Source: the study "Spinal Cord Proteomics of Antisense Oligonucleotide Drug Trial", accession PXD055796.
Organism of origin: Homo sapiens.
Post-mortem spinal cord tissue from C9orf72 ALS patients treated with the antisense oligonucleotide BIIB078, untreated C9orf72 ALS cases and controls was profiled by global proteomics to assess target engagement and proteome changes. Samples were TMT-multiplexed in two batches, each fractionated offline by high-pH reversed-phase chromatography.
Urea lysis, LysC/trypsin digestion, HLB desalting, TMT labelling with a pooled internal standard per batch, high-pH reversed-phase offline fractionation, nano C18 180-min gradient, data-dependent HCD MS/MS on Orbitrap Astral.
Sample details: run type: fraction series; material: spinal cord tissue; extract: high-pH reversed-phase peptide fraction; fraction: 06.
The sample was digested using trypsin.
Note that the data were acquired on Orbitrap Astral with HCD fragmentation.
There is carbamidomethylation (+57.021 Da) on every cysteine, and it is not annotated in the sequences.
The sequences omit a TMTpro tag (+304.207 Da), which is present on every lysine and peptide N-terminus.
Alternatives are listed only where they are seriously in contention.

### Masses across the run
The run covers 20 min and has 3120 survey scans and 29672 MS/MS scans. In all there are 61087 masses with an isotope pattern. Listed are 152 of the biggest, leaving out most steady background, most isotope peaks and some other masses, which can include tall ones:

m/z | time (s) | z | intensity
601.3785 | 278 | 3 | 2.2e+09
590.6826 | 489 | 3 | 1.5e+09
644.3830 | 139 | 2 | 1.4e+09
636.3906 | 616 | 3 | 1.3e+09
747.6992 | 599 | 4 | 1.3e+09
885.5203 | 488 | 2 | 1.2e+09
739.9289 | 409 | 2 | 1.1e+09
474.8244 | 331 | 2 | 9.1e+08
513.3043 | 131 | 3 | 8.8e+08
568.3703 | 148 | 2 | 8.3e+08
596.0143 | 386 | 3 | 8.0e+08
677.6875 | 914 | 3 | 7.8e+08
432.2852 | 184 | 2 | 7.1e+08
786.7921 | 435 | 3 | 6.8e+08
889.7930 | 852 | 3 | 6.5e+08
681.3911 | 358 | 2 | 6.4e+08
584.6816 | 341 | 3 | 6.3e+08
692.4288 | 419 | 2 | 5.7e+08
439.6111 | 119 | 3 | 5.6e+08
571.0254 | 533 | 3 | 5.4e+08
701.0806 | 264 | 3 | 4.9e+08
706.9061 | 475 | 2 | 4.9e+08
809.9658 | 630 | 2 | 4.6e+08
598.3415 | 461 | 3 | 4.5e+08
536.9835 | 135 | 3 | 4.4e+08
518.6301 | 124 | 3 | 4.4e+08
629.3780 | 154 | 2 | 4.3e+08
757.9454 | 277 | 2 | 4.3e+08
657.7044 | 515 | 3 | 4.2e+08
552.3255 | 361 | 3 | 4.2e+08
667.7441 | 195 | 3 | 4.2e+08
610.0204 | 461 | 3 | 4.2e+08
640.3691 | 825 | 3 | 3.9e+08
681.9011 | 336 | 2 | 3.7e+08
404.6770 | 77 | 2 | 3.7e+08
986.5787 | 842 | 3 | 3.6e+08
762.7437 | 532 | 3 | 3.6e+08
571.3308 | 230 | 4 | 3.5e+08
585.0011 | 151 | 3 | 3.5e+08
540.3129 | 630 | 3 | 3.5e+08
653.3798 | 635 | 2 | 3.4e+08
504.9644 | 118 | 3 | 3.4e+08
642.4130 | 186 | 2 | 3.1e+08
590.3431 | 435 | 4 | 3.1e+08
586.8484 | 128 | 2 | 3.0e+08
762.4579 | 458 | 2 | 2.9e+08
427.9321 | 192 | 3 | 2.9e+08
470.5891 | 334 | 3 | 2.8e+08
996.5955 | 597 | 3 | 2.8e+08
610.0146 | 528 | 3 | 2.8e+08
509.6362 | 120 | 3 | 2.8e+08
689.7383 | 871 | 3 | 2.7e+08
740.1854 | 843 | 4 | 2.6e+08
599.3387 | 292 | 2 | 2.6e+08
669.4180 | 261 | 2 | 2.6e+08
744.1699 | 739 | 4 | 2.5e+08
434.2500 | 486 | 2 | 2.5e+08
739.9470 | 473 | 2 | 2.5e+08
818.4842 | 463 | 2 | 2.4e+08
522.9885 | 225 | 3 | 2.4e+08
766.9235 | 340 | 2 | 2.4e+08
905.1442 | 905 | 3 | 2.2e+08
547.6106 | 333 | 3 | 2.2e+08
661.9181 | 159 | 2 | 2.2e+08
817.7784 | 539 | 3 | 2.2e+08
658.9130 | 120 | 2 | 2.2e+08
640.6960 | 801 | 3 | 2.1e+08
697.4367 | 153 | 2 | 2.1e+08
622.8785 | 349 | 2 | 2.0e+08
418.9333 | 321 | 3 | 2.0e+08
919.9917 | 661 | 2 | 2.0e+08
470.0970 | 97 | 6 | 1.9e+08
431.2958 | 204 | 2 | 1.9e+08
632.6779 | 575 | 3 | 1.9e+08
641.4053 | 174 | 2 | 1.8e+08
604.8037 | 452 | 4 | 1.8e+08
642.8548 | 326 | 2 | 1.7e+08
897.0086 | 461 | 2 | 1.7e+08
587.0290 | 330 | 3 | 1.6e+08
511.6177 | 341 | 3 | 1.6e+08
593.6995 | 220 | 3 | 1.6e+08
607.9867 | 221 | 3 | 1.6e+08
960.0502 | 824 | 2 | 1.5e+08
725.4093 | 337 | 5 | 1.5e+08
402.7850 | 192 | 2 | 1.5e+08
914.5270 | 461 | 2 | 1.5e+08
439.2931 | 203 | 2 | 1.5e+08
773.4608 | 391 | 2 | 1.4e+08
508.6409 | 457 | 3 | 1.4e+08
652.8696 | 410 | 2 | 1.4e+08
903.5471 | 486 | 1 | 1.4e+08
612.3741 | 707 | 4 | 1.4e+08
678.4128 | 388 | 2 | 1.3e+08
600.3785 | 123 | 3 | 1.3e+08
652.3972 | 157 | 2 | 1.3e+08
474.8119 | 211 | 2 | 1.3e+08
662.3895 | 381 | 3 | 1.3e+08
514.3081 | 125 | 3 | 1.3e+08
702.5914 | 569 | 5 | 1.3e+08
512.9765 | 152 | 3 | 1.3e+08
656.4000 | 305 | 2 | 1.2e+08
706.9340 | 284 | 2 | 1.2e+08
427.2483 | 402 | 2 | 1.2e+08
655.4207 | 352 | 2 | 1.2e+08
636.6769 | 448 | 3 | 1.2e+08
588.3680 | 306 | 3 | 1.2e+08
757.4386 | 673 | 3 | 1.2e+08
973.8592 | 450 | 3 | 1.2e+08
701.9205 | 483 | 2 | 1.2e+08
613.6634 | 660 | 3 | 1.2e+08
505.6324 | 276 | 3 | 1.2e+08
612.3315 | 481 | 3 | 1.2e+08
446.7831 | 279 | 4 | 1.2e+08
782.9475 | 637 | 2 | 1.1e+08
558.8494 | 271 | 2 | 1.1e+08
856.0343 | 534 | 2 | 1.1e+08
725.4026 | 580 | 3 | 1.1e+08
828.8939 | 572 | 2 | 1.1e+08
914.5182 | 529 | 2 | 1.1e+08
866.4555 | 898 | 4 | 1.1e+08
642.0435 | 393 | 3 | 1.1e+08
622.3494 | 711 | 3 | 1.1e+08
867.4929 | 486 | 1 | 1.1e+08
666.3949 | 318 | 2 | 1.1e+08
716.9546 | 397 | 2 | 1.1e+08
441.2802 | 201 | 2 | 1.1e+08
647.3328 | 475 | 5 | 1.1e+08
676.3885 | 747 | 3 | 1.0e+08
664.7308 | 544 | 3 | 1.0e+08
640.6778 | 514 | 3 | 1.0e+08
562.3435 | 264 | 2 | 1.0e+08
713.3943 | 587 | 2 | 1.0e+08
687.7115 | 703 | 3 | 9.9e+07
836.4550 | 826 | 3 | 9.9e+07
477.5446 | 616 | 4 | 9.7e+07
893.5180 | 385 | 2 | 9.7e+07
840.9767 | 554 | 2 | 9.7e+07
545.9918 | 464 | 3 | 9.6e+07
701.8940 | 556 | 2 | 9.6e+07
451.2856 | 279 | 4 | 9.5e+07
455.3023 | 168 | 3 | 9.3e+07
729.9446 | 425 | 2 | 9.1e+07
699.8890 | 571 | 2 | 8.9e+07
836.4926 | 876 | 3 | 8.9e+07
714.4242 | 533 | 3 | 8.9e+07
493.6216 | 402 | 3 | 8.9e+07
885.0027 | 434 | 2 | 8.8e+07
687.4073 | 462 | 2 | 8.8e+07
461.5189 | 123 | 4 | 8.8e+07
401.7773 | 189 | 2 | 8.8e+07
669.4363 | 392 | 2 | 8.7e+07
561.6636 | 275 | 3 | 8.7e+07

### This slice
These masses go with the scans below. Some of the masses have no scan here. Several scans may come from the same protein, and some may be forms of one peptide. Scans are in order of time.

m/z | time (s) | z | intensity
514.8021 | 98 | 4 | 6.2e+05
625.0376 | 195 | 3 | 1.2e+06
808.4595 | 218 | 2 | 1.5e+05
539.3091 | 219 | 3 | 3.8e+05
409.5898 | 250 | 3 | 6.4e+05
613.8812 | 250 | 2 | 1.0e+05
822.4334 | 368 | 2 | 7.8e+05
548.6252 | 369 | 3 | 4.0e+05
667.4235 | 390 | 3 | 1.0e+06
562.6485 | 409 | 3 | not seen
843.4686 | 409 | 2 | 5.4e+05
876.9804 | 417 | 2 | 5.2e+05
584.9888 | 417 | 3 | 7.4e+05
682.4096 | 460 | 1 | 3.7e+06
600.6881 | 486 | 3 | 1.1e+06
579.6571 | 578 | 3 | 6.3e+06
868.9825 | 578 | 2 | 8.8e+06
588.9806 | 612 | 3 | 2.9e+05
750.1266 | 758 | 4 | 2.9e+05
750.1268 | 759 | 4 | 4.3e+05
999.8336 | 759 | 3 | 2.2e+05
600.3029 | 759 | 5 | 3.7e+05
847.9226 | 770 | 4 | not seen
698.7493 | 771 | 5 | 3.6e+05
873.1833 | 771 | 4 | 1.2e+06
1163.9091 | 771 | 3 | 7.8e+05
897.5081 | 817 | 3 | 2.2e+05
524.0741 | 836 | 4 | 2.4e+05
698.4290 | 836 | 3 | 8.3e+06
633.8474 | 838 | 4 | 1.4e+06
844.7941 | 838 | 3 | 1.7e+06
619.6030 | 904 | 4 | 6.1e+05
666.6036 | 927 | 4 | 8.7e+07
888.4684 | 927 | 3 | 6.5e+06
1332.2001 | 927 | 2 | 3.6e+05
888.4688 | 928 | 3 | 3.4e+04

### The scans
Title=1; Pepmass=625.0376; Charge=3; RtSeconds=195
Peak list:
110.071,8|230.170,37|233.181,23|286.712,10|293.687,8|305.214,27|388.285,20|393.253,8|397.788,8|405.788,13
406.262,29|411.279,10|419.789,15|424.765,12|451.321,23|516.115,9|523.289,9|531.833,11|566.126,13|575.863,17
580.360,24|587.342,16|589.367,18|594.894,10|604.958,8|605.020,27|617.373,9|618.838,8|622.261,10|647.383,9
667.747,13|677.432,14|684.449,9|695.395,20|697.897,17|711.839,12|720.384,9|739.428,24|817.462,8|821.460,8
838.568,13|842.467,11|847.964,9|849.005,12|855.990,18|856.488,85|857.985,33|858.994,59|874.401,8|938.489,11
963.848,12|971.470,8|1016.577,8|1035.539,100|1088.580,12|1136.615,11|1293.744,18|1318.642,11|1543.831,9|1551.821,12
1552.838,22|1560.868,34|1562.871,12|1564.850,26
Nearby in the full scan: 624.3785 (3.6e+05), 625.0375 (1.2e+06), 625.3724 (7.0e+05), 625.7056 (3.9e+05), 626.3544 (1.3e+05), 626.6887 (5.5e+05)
Best match: TKPGWDEK
How sure: high
Not ruled out: -
Source protein: Transmembrane and coiled-coil domain-containing protein 4 (TMCO4, Q5TGY1)
Fragment ions:
* 451.321 = y1
* 580.360 = y2
* 695.395 = y3
* 938.489 = y5
* 1035.539 = y6
* 406.262 = b1
* 838.568 = b2
* 419.789 = b2++
* 1293.744 = b6
* 647.383 = b6++
* 411.279 = b2-NH3++
* 305.214 = whole tag

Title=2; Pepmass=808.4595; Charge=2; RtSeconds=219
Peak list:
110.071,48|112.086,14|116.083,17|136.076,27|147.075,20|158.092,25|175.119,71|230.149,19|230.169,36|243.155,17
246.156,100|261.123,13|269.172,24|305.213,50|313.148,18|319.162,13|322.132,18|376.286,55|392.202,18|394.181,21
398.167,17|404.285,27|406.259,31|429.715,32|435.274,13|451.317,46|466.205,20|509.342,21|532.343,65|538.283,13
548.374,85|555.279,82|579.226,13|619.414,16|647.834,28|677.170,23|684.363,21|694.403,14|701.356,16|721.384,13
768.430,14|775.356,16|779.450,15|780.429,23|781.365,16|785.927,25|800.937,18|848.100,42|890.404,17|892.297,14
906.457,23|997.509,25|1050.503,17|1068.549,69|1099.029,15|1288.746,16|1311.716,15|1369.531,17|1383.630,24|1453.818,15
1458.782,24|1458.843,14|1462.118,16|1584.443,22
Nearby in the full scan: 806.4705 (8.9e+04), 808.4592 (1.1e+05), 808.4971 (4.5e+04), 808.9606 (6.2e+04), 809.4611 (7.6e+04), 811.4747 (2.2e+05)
Best match: VQAAYCAPK
How sure: high
Not ruled out: -
Source protein: Serine/threonine-protein kinase OSR1 (OXSR1, O95747)
Fragment ions:
* 451.317 = y1
* 548.374 = y2
* 619.414 = y3
* 779.450 = y4
* 404.285 = b1
* 532.343 = b2
* 997.509 = b6
* 1068.549 = b7
* 376.286 = a1
* 136.076 = immonium Y
* 305.213 = whole tag

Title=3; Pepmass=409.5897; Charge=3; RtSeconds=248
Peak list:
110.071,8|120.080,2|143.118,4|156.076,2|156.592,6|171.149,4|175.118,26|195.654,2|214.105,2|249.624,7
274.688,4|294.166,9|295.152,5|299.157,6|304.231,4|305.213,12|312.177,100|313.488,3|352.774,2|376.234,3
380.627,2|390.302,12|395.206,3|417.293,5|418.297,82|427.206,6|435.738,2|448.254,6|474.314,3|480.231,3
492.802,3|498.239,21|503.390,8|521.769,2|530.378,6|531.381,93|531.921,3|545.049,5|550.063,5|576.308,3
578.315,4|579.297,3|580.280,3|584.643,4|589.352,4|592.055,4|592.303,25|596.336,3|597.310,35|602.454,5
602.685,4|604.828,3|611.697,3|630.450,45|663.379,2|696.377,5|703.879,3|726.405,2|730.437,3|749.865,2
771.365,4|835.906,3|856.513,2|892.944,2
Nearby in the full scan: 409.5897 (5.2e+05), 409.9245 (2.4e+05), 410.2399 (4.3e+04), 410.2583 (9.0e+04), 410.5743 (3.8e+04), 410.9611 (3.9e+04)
Best match: LLVVADHR
How sure: high
Not ruled out: -
Source protein: Disintegrin and metalloproteinase domain-containing protein 17 (ADAM17, P78536)
Fragment ions:
* 175.118 = y1
* 312.177 = y2
* 156.592 = y2++
* 427.206 = y3
* 214.105 = y3++
* 498.239 = y4
* 249.624 = y4++
* 597.310 = y5
* 299.157 = y5++
* 696.377 = y6
* 418.297 = b1
* 531.381 = b2
* 630.450 = b3
* 294.166 = y2-H2O
* 295.152 = y2-NH3
* 480.231 = y4-H2O
* 579.297 = y5-H2O
* 580.280 = y5-NH3
* 390.302 = a1
* 503.390 = a2
* 602.454 = a3
* 110.071 = immonium H
* 305.213 = whole tag

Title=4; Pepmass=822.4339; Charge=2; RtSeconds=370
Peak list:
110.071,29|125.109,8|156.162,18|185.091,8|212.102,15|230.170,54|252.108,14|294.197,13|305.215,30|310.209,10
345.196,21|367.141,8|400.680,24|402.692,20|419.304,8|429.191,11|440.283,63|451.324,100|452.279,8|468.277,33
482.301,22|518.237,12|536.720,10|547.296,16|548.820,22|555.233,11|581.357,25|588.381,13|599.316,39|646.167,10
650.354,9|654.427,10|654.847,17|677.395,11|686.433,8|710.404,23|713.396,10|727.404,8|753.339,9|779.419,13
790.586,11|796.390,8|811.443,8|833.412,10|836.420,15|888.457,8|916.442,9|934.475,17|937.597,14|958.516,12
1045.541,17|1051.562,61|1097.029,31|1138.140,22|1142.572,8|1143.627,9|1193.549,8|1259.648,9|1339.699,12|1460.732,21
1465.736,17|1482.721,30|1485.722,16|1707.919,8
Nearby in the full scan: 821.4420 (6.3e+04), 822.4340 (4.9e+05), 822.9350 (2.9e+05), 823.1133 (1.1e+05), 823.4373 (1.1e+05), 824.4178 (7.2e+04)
Best match: YMSFTSGDK
How sure: high
Not ruled out: -
Source protein: Serine/threonine-protein kinase PAK 3 (PAK3, O75914)
Fragment ions:
* 451.324 = y1
* 710.404 = y4
* 811.443 = y5
* 958.516 = y6
* 1045.541 = y7
* 468.277 = b1
* 599.316 = b2
* 833.412 = b4
* 934.475 = b5
* 1193.549 = b8
* 916.442 = b5-H2O
* 440.283 = a1
* 305.215 = whole tag

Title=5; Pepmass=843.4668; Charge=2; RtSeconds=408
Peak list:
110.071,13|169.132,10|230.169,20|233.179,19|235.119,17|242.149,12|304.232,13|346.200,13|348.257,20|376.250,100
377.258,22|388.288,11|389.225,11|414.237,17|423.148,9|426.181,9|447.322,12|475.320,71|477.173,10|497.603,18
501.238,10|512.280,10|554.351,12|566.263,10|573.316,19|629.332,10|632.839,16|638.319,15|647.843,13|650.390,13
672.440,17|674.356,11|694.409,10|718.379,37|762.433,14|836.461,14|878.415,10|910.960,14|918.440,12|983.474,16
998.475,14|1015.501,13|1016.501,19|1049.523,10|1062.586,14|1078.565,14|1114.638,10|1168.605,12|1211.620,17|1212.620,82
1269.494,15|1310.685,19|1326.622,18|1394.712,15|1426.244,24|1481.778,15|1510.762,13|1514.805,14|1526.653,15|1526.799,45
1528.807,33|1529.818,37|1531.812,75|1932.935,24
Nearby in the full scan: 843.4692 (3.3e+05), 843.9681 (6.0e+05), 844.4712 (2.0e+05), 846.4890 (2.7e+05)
Best match: AVPVPNMTPSGVGR
How sure: fairly high
Not ruled out: -
Source protein: Pyridoxal-dependent decarboxylase domain-containing protein 1 (PDXDC1, Q6P996)
Fragment ions:
* 918.440 = y9
* 1015.501 = y10
* 1211.620 = y12
* 1310.685 = y13
* 376.250 = b1
* 475.320 = b2
* 1114.638 = b8
* 998.475 = y10-NH3
* 348.257 = a1
* 447.322 = a2

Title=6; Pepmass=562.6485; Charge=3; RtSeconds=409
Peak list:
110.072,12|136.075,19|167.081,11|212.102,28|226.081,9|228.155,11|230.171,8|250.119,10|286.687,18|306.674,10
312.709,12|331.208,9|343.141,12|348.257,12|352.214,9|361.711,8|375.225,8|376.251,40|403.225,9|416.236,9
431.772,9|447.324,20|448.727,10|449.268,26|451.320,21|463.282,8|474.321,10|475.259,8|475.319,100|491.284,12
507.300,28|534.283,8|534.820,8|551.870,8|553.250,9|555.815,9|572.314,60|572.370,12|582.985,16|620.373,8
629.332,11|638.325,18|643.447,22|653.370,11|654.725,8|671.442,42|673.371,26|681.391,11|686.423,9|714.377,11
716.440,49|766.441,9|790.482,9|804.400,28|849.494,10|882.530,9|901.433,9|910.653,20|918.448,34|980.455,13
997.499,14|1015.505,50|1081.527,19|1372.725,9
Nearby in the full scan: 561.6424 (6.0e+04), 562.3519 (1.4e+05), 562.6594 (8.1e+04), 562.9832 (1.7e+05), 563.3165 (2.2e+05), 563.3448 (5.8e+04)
Same neutral mass as scan 5, in a different charge state and at about the same time. The peaks in common include that scan's b1, b2, y9 and y10.
Best match: AVPVPNMTPSGVGR
How sure: high
Not ruled out: -
Source protein: Pyridoxal-dependent decarboxylase domain-containing protein 1 (PDXDC1, Q6P996)
Fragment ions:
* 331.208 = y3
* 475.259 = y5
* 572.314 = y6
* 673.371 = y7
* 804.400 = y8
* 918.448 = y9
* 1015.505 = y10
* 376.251 = b1
* 475.319 = b2
* 572.370 = b3
* 671.442 = b4
* 882.530 = b6
* 901.433 = y9-NH3
* 997.499 = y10-H2O
* 348.257 = a1
* 447.324 = a2
* 643.447 = a4
* 212.102 = int. PN
* 343.141 = int. PNM

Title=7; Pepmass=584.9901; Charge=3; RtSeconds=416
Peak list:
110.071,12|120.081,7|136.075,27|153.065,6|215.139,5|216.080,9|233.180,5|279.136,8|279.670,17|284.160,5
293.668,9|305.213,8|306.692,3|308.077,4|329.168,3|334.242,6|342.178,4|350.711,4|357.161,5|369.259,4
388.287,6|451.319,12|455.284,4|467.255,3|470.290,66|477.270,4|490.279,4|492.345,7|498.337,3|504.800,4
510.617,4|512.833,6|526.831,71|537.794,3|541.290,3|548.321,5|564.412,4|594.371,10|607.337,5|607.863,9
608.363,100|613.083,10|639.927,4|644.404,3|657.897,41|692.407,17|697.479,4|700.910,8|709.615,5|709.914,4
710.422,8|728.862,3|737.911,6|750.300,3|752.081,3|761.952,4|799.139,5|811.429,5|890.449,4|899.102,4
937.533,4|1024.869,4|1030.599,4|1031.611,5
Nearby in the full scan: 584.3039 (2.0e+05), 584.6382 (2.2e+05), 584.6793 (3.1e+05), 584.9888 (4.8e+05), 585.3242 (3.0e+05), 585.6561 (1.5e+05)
Best match: KSDIYVCM[+15.9949]I
How sure: high
Not ruled out: -
Source protein: Rab GDP dissociation inhibitor alpha (GDI1, P31150) (or a close relative)
Fragment ions:
* 279.136 = y2
* 369.259 = b1++
* 470.290 = b3++
* 526.831 = b4++
* 608.363 = b5++
* 657.897 = b6++
* 737.911 = b7++
* 811.429 = b8++
* 215.139 = y2-CH4SO
* 136.075 = immonium Y
* 305.213 = whole tag

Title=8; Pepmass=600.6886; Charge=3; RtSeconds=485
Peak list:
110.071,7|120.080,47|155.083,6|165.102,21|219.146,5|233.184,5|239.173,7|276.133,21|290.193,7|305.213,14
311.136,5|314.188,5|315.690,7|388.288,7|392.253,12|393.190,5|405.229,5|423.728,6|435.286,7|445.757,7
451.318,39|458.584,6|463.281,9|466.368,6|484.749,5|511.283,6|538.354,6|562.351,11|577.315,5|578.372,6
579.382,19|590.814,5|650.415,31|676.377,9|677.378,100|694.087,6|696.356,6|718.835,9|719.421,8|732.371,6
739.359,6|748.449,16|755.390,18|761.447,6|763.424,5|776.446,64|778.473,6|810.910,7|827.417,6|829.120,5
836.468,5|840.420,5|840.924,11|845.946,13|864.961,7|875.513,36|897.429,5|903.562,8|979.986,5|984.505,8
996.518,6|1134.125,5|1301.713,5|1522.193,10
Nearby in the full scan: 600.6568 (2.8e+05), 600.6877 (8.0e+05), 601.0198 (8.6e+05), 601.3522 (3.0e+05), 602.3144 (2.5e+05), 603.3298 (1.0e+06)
Best match: SAVDVVFQAQK
How sure: high
Not ruled out: -
Source protein: Elongator complex protein 6 (ELP6, Q0PNE2)
Fragment ions:
* 451.318 = y1
* 579.382 = y2
* 290.193 = y2++
* 650.415 = y3
* 778.473 = y4
* 463.281 = b2
* 562.351 = b3
* 677.378 = b4
* 776.446 = b5
* 875.513 = b6
* 761.447 = y4-NH3
* 435.286 = a2
* 748.449 = a5
* 276.133 = int. FQ
* 120.080 = immonium F
* 305.213 = whole tag

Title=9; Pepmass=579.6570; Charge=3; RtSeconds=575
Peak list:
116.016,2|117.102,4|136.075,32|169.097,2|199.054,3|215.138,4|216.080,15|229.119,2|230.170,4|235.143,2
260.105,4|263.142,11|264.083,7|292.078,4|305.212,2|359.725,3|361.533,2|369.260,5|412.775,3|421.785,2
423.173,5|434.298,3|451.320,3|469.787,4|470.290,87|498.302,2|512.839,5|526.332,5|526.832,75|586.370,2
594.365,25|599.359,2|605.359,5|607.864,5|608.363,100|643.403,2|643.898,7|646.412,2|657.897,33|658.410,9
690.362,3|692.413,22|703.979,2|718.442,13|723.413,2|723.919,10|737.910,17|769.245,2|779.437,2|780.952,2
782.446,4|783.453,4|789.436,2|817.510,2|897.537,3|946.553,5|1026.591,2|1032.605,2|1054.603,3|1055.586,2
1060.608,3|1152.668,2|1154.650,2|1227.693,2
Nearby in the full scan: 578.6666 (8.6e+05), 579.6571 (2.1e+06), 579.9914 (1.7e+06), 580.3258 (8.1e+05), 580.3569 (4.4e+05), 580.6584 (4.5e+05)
Against scan 7, the neutral mass is about 16.00 Da lighter. The peaks in common include scan 7's b1++, b3++, b4++, b5++, b6++ and b7++. Shifted by that mass: scan 7's y2 to 263.142.
Best match: KSDIYVCMI
How sure: high
Not ruled out: -
Source protein: Rab GDP dissociation inhibitor alpha (GDI1, P31150) (or a close relative)
Fragment ions:
* 263.142 = y2
* 423.173 = y3
* 369.260 = b1++
* 412.775 = b2++
* 470.290 = b3++
* 526.832 = b4++
* 608.363 = b5++
* 657.897 = b6++
* 737.910 = b7++
* 599.359 = b5-H2O++
* 229.119 = int. DI
* 260.105 = int. VC
* 264.083 = int. CM-CO
* 292.078 = int. CM
* 136.075 = immonium Y
* 305.212 = whole tag

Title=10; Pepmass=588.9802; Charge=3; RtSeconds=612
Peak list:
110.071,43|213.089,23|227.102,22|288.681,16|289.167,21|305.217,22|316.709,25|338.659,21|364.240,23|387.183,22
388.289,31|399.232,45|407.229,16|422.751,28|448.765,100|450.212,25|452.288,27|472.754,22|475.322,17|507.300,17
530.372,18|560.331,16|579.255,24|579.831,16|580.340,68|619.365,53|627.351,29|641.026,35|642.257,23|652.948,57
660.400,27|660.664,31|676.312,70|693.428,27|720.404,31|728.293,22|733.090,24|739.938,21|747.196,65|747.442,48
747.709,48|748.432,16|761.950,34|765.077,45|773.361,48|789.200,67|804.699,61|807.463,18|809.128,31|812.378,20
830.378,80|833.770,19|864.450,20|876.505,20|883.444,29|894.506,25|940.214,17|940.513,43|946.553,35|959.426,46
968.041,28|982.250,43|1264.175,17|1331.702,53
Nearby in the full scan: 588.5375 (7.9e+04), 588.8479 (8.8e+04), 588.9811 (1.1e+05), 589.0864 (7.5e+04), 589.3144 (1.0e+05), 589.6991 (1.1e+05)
Best match: FQLLEGPPESMGR
How sure: high
Not ruled out: -
Source protein: Rab GDP dissociation inhibitor alpha (GDI1, P31150)
Fragment ions:
* 450.212 = y4
* 579.255 = y5
* 676.312 = y6
* 338.659 = y6++
* 773.361 = y7
* 387.183 = y7++
* 830.378 = y8
* 959.426 = y9
* 452.288 = b1
* 580.340 = b2
* 693.428 = b3
* 812.378 = y8-H2O
* 305.217 = whole tag

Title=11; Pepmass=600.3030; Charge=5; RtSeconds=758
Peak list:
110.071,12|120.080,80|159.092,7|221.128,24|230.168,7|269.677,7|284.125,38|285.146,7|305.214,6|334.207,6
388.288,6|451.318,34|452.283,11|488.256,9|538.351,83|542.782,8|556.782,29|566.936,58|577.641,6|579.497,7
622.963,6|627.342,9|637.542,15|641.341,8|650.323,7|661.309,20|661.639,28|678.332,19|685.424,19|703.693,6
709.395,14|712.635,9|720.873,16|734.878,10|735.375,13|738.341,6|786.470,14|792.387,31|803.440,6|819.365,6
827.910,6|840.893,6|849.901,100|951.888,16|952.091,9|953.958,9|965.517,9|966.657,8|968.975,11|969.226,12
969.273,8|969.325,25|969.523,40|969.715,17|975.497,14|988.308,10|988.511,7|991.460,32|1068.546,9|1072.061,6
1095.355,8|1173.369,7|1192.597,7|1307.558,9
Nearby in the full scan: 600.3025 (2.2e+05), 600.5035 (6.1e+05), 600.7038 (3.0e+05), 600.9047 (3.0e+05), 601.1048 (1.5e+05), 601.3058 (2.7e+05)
Best match: FWAHEHWGLDDPADVMTFSK
How sure: high
Not ruled out: -
Source protein: 4-aminobutyrate aminotransferase, mitochondrial (ABAT, P80404)
Fragment ions:
* 451.318 = y1
* 538.351 = y2
* 269.677 = y2++
* 685.424 = y3
* 786.470 = y4
* 452.283 = b1
* 709.395 = b3
* 975.497 = b5
* 488.256 = b5++
* 556.782 = b6++
* 678.332 = b8++
* 734.878 = b9++
* 792.387 = b10++
* 849.901 = b11++
* 566.936 = b11+++
* 622.963 = b13+++
* 991.460 = b14++
* 661.309 = b14+++
* 334.207 = y3-H2O++
* 641.341 = y9-H2O++
* 840.893 = b11-H2O++
* 284.125 = int. DPA
* 110.071 = immonium H
* 120.080 = immonium F
* 159.092 = immonium W
* 305.214 = whole tag
* 661.639 = b14+++ M+1
* 735.375 = b9++ M+1

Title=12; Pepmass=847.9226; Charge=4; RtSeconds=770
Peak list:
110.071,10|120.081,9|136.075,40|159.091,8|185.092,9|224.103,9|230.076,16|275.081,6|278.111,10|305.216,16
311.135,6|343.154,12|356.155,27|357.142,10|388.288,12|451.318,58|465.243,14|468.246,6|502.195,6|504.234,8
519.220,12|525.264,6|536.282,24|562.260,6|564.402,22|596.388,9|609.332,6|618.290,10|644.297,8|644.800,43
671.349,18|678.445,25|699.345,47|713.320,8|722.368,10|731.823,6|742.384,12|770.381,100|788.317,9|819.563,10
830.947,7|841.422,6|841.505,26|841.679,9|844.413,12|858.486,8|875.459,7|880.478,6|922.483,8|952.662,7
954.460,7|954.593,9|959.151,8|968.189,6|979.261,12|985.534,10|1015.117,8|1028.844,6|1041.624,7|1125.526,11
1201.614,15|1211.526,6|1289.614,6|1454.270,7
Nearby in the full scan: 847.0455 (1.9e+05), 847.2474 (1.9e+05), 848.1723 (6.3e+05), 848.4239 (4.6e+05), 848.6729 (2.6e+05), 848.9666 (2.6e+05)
Best match: CAYAPSGNYVACGGLDNICSIYNLK
How sure: high
Not ruled out: -
Source protein: Guanine nucleotide-binding protein G(I)/G(S)/G(T) subunit beta-1 (GNB1, P62873) (or a close relative)
Fragment ions:
* 451.318 = y1
* 564.402 = y2
* 678.445 = y3
* 841.505 = y4
* 954.593 = y5
* 1041.624 = y6
* 465.243 = b1
* 536.282 = b2
* 699.345 = b3
* 770.381 = b4
* 954.460 = b6
* 1125.526 = b8
* 671.349 = a3
* 742.384 = a4
* 185.092 = int. PS
* 230.076 = int. DN
* 275.081 = int. CGG
* 278.111 = int. NY
* 356.155 = int. PSGN
* 519.220 = int. PSGNY
* 618.290 = int. PSGNYV
* 136.075 = immonium Y
* 305.216 = whole tag

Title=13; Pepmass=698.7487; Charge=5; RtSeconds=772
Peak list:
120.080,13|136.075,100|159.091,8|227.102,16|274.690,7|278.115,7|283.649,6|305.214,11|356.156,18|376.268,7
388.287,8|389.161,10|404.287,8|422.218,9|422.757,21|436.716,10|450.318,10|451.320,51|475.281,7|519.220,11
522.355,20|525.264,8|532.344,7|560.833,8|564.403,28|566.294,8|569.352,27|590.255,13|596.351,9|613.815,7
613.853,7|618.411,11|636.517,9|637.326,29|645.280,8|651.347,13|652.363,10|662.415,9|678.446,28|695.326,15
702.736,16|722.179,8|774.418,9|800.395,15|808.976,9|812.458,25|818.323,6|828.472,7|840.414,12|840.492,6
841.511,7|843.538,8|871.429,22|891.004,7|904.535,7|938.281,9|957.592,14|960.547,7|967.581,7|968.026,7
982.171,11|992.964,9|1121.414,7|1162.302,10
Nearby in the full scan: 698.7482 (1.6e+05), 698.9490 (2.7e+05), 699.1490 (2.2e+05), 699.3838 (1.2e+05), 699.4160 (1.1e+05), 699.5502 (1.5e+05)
Against scan 12, this peptide measures about 101.05 Da heavier. The peaks in common include that scan's y1, y2, y3 and y4. Moved by the same mass: scan 12's b1 to 566.294 (b2 here), b2 to 637.326 (b3 here), b3 to 800.395 (b4 here), b4 to 871.429 (b5 here).
Best match: TCAYAPSGNYVACGGLDNICSIYNLK
How sure: fairly high
Not ruled out: -
Source protein: Guanine nucleotide-binding protein G(I)/G(S)/G(T) subunit beta-1 (GNB1, P62873) (or a close relative)
Fragment ions:
* 451.320 = y1
* 564.403 = y2
* 678.446 = y3
* 841.511 = y4
* 566.294 = b2
* 637.326 = b3
* 800.395 = b4
* 871.429 = b5
* 356.156 = int. PSGN
* 519.220 = int. PSGNY
* 136.075 = immonium Y
* 305.214 = whole tag

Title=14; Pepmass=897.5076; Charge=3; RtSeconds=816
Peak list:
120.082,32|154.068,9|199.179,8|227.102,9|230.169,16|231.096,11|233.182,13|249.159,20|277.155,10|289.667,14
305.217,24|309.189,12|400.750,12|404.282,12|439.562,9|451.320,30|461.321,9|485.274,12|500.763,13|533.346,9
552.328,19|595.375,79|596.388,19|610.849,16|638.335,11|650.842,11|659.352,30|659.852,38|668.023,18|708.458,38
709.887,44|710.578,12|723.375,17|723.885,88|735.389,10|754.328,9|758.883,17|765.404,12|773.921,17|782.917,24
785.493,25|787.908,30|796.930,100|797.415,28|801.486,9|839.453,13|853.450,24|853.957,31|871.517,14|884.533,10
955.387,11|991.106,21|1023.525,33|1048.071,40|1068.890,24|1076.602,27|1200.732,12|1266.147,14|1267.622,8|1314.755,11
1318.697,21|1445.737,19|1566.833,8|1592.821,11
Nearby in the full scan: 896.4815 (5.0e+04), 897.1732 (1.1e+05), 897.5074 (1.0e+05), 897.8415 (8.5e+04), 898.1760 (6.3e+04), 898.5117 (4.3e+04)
Best match: RPELTETADQFILYLGSK as its M+1 isotope
How sure: high
Not ruled out: -
Source protein: Laminin subunit alpha-4 (LAMA4, Q16363)
Fragment ions:
* 451.320 = y1
* 595.375 = y3
* 708.458 = y4
* 871.517 = y5
* 461.321 = b1
* 400.750 = b4++
* 659.352 = b9++
* 1445.737 = b10
* 723.375 = b10++
* 1592.821 = b11
* 796.930 = b11++
* 853.450 = b12++
* 1048.071 = b15++
* 1076.602 = b16++
* 884.533 = b5-NH3
* 650.842 = b9-NH3++
* 787.908 = b11-H2O++
* 120.082 = immonium F
* 659.852 = b9++ M+1
* 853.957 = b12++ M+1

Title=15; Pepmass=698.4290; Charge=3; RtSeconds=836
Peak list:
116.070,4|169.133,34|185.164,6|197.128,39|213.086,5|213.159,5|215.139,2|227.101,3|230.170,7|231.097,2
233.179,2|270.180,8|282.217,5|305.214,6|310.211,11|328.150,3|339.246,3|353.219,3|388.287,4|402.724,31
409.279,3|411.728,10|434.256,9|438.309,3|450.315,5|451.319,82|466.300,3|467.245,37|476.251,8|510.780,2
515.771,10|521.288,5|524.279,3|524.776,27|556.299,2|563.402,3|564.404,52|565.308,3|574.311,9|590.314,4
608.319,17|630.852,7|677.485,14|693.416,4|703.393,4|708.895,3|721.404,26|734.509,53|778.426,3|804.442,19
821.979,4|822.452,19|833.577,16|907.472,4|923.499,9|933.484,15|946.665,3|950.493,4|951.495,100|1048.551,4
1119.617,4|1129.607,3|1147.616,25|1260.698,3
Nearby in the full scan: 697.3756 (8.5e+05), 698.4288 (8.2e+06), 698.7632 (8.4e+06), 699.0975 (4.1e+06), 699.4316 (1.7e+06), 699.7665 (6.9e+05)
Best match: ESSLTEPVIVGLLK
How sure: high
Not ruled out: -
Source protein: Serine/threonine-protein phosphatase 2A 56 kDa regulatory subunit delta isoform (PPP2R5D, Q14738)
Fragment ions:
* 451.319 = y1
* 564.404 = y2
* 677.485 = y3
* 339.246 = y3++
* 734.509 = y4
* 833.577 = y5
* 946.665 = y6
* 434.256 = b1
* 521.288 = b2
* 608.319 = b3
* 721.404 = b4
* 822.452 = b5
* 951.495 = b6
* 1048.551 = b7
* 1147.616 = b8
* 1260.698 = b9
* 590.314 = b3-H2O
* 703.393 = b4-H2O
* 804.442 = b5-H2O
* 933.484 = b6-H2O
* 1129.607 = b8-H2O
* 923.499 = a6
* 1119.617 = a8
* 169.133 = int. PV-CO
* 185.164 = int. VI-CO
* 197.128 = int. PV
* 213.086 = int. TE-H2O
* 213.159 = int. VI
* 215.139 = int. LT
* 227.101 = int. EP
* 231.097 = int. TE
* 270.180 = int. IVG
* 310.211 = int. PVI
* 328.150 = int. TEP
* 409.279 = int. PVIV
* 466.300 = int. PVIVG
* 305.214 = whole tag

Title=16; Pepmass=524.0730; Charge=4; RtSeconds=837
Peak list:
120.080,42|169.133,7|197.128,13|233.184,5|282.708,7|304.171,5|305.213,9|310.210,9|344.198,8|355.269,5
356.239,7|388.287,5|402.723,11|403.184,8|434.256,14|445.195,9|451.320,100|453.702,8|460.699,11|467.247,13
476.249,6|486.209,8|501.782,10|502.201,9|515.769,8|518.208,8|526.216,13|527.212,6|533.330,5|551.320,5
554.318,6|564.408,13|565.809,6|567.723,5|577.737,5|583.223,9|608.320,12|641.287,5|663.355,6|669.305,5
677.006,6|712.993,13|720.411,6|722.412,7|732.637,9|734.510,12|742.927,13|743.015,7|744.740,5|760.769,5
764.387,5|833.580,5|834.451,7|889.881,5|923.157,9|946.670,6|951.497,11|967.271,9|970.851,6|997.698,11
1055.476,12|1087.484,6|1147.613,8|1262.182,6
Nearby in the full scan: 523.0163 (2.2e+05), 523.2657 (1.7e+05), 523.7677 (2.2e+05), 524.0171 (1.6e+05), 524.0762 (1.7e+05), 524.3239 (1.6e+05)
The same neutral mass as scan 15, in a different charge state and at about the same time. The peaks in common include that scan's b3, b6, b8, y1, y2, y4, y5 and y6.
Best match: ESSLTEPVIVGLLK
How sure: high
Not ruled out: -
Source protein: Serine/threonine-protein phosphatase 2A 56 kDa regulatory subunit delta isoform (PPP2R5D, Q14738)
Fragment ions:
* 451.320 = y1
* 564.408 = y2
* 282.708 = y2++
* 734.510 = y4
* 833.580 = y5
* 946.670 = y6
* 434.256 = b1
* 608.320 = b3
* 951.497 = b6
* 1147.613 = b8
* 310.210 = int. PVI
* 305.213 = whole tag

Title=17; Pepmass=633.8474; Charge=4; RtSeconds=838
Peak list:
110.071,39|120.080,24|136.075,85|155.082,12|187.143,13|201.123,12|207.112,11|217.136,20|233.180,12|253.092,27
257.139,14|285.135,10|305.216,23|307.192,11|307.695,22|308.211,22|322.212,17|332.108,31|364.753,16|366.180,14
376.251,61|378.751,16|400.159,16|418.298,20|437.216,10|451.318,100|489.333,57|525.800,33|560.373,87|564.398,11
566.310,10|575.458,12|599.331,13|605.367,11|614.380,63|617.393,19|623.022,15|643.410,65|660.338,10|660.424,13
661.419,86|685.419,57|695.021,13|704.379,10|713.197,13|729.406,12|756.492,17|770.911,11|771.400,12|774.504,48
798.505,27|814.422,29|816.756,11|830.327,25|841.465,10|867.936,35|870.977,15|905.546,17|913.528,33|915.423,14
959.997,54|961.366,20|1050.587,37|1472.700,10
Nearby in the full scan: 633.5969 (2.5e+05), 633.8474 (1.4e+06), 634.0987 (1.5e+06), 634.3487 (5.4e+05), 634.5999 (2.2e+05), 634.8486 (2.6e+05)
Best match: AIATLMSDEVFHDIAYK
How sure: high
Not ruled out: -
Source protein: Electrogenic sodium bicarbonate cotransporter 1 (SLC4A4, Q9Y6R1)
Fragment ions:
* 451.318 = y1
* 614.380 = y2
* 307.695 = y2++
* 685.419 = y3
* 798.505 = y4
* 913.528 = y5
* 1050.587 = y6
* 525.800 = y6++
* 599.331 = y7++
* 814.422 = y11++
* 376.251 = b1
* 489.333 = b2
* 560.373 = b3
* 661.419 = b4
* 774.504 = b5
* 905.546 = b6
* 867.936 = b13++
* 959.997 = b15++
* 704.379 = y9-H2O++
* 643.410 = b4-H2O
* 756.492 = b5-H2O
* 253.092 = int. HD
* 257.139 = int. FH-CO
* 285.135 = int. FH
* 332.108 = int. SDE
* 400.159 = int. FHD
* 437.216 = int. HDIA
* 110.071 = immonium H
* 120.080 = immonium F
* 136.075 = immonium Y
* 305.216 = whole tag

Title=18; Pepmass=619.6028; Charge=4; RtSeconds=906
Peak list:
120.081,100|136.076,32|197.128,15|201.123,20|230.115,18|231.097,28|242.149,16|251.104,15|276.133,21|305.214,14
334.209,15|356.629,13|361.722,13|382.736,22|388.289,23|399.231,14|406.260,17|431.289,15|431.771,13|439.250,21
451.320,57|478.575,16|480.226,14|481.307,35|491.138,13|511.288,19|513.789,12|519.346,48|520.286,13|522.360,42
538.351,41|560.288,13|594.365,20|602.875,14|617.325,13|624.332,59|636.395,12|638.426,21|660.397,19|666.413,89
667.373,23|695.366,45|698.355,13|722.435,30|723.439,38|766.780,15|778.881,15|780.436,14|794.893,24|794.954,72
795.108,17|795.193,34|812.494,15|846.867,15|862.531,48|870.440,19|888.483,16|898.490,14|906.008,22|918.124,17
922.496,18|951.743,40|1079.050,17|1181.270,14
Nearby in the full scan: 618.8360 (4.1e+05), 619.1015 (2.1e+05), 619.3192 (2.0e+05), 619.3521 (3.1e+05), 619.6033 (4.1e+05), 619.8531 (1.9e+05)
Best match: TLFPVVLEQLDDYNAK as its M+2 isotope
How sure: fairly high
Not ruled out: -
Source protein: Laminin subunit alpha-4 (LAMA4, Q16363)
Fragment ions:
* 451.320 = y1
* 522.360 = y2
* 636.395 = y3
* 406.260 = b1
* 519.346 = b2
* 666.413 = b3
* 862.531 = b5
* 638.426 = a3
* 120.081 = immonium F
* 136.076 = immonium Y
* 305.214 = whole tag

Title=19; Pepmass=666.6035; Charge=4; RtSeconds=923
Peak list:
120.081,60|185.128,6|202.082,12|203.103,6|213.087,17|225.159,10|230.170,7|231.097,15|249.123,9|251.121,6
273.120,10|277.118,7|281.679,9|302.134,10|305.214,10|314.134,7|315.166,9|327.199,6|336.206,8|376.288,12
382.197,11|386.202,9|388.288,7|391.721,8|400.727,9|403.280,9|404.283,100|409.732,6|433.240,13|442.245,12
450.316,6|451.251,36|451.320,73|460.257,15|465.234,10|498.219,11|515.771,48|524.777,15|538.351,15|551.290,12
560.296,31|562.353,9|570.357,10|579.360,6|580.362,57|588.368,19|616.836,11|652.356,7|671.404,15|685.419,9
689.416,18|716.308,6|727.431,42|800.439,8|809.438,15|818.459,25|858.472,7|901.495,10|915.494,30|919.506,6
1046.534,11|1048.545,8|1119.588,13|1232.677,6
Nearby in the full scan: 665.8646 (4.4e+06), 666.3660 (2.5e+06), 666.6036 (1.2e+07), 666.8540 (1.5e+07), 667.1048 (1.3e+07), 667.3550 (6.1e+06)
Best match: VPSTETEALASNLMGMFEK
How sure: high
Not ruled out: -
Source protein: Rab GDP dissociation inhibitor alpha (GDI1, P31150)
Fragment ions:
* 451.320 = y1
* 580.362 = y2
* 727.431 = y3
* 858.472 = y4
* 915.494 = y5
* 1046.534 = y6
* 404.283 = b1
* 588.368 = b3
* 689.416 = b4
* 818.459 = b5
* 919.506 = b6
* 1048.545 = b7
* 1119.588 = b8
* 1232.677 = b9
* 562.353 = y2-H2O
* 281.679 = y2-H2O++
* 570.357 = b3-H2O
* 671.404 = b4-H2O
* 901.495 = b6-H2O
* 376.288 = a1
* 185.128 = int. AL
* 202.082 = int. SN
* 203.103 = int. TE-CO
* 213.087 = int. TE-H2O
* 231.097 = int. TE
* 249.123 = int. FE-CO
* 273.120 = int. ASN
* 277.118 = int. FE
* 302.134 = int. TEA
* 315.166 = int. SNL
* 386.202 = int. LASN
* 120.081 = immonium F
* 305.214 = whole tag

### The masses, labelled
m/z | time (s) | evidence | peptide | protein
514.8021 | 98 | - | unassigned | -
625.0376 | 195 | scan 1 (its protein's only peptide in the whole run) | TKPGWDEK | TMCO4 (rests on one peptide)
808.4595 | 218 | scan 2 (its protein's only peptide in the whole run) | VQAAYCAPK | OXSR1 (rests on one peptide)
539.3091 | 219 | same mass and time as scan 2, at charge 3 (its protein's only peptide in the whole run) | VQAAYCAPK | OXSR1 (rests on one peptide)
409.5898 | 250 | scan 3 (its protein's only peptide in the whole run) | LLVVADHR | ADAM17 (rests on one peptide)
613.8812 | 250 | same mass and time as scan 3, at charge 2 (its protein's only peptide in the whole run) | LLVVADHR | ADAM17 (rests on one peptide)
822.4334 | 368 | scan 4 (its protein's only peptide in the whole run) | YMSFTSGDK | PAK3 (rests on one peptide)
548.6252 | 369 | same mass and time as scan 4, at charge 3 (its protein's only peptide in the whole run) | YMSFTSGDK | PAK3 (rests on one peptide)
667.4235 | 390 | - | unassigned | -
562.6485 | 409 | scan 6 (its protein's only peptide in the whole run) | AVPVPNMTPSGVGR | PDXDC1 (rests on one peptide)
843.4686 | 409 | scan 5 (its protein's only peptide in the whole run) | AVPVPNMTPSGVGR | PDXDC1 (rests on one peptide)
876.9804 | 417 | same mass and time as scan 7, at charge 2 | KSDIYVCM[+15.9949]I | GDI1 (or a close relative)
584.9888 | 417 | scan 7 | KSDIYVCM[+15.9949]I | GDI1 (or a close relative)
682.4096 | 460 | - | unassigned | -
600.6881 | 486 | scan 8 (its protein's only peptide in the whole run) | SAVDVVFQAQK | ELP6 (rests on one peptide)
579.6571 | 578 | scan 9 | KSDIYVCMI | GDI1 (or a close relative)
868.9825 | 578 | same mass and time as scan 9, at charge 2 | KSDIYVCMI | GDI1 (or a close relative)
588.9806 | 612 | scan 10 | FQLLEGPPESMGR | GDI1
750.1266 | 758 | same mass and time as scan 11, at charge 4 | FWAHEHWGLDDPADVMTFSK | ABAT
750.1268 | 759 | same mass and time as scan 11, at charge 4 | FWAHEHWGLDDPADVMTFSK | ABAT
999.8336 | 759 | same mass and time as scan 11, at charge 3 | FWAHEHWGLDDPADVMTFSK | ABAT
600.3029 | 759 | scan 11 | FWAHEHWGLDDPADVMTFSK | ABAT
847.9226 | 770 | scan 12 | CAYAPSGNYVACGGLDNICSIYNLK | GNB1 (or a close relative)
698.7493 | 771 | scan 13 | TCAYAPSGNYVACGGLDNICSIYNLK | GNB1 (or a close relative)
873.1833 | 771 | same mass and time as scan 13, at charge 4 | TCAYAPSGNYVACGGLDNICSIYNLK | GNB1 (or a close relative)
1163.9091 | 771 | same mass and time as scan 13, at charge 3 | TCAYAPSGNYVACGGLDNICSIYNLK | GNB1 (or a close relative)
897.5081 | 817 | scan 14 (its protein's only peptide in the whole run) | RPELTETADQFILYLGSK as its M+1 isotope | LAMA4 (rests on one peptide)
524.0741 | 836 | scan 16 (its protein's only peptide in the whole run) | ESSLTEPVIVGLLK | PPP2R5D (rests on one peptide)
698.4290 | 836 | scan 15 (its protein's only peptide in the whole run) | ESSLTEPVIVGLLK | PPP2R5D (rests on one peptide)
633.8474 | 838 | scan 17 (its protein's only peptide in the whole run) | AIATLMSDEVFHDIAYK | SLC4A4 (rests on one peptide)
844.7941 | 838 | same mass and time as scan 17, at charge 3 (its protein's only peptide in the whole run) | AIATLMSDEVFHDIAYK | SLC4A4 (rests on one peptide)
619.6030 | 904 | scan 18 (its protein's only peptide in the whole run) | TLFPVVLEQLDDYNAK as its M+2 isotope | LAMA4 (rests on one peptide)
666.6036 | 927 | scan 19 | VPSTETEALASNLMGMFEK | GDI1
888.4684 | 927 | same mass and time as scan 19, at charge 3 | VPSTETEALASNLMGMFEK | GDI1
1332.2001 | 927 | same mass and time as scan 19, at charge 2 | VPSTETEALASNLMGMFEK | GDI1
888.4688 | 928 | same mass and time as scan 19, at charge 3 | VPSTETEALASNLMGMFEK | GDI1

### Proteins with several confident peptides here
- Scans 7, 9, 10 and 19: 3 peptides of Rab GDP dissociation inhibitor alpha (GDI1, P31150). These scans cover residues 56-68, 119-137 and 329-337 of its 447 residues. 1 of the peptides could also come from a close relative.
- Scans 12 and 13: 2 peptides of Guanine nucleotide-binding protein G(I)/G(S)/G(T) subunit beta-1 (GNB1, P62873). These scans cover residues 102-127 of its 340 residues. Each could also come from a close relative.
- Scans 14 and 18: 2 peptides of Laminin subunit alpha-4 (LAMA4, Q16363). These scans cover residues 469-484 and 871-888 of its 1823 residues.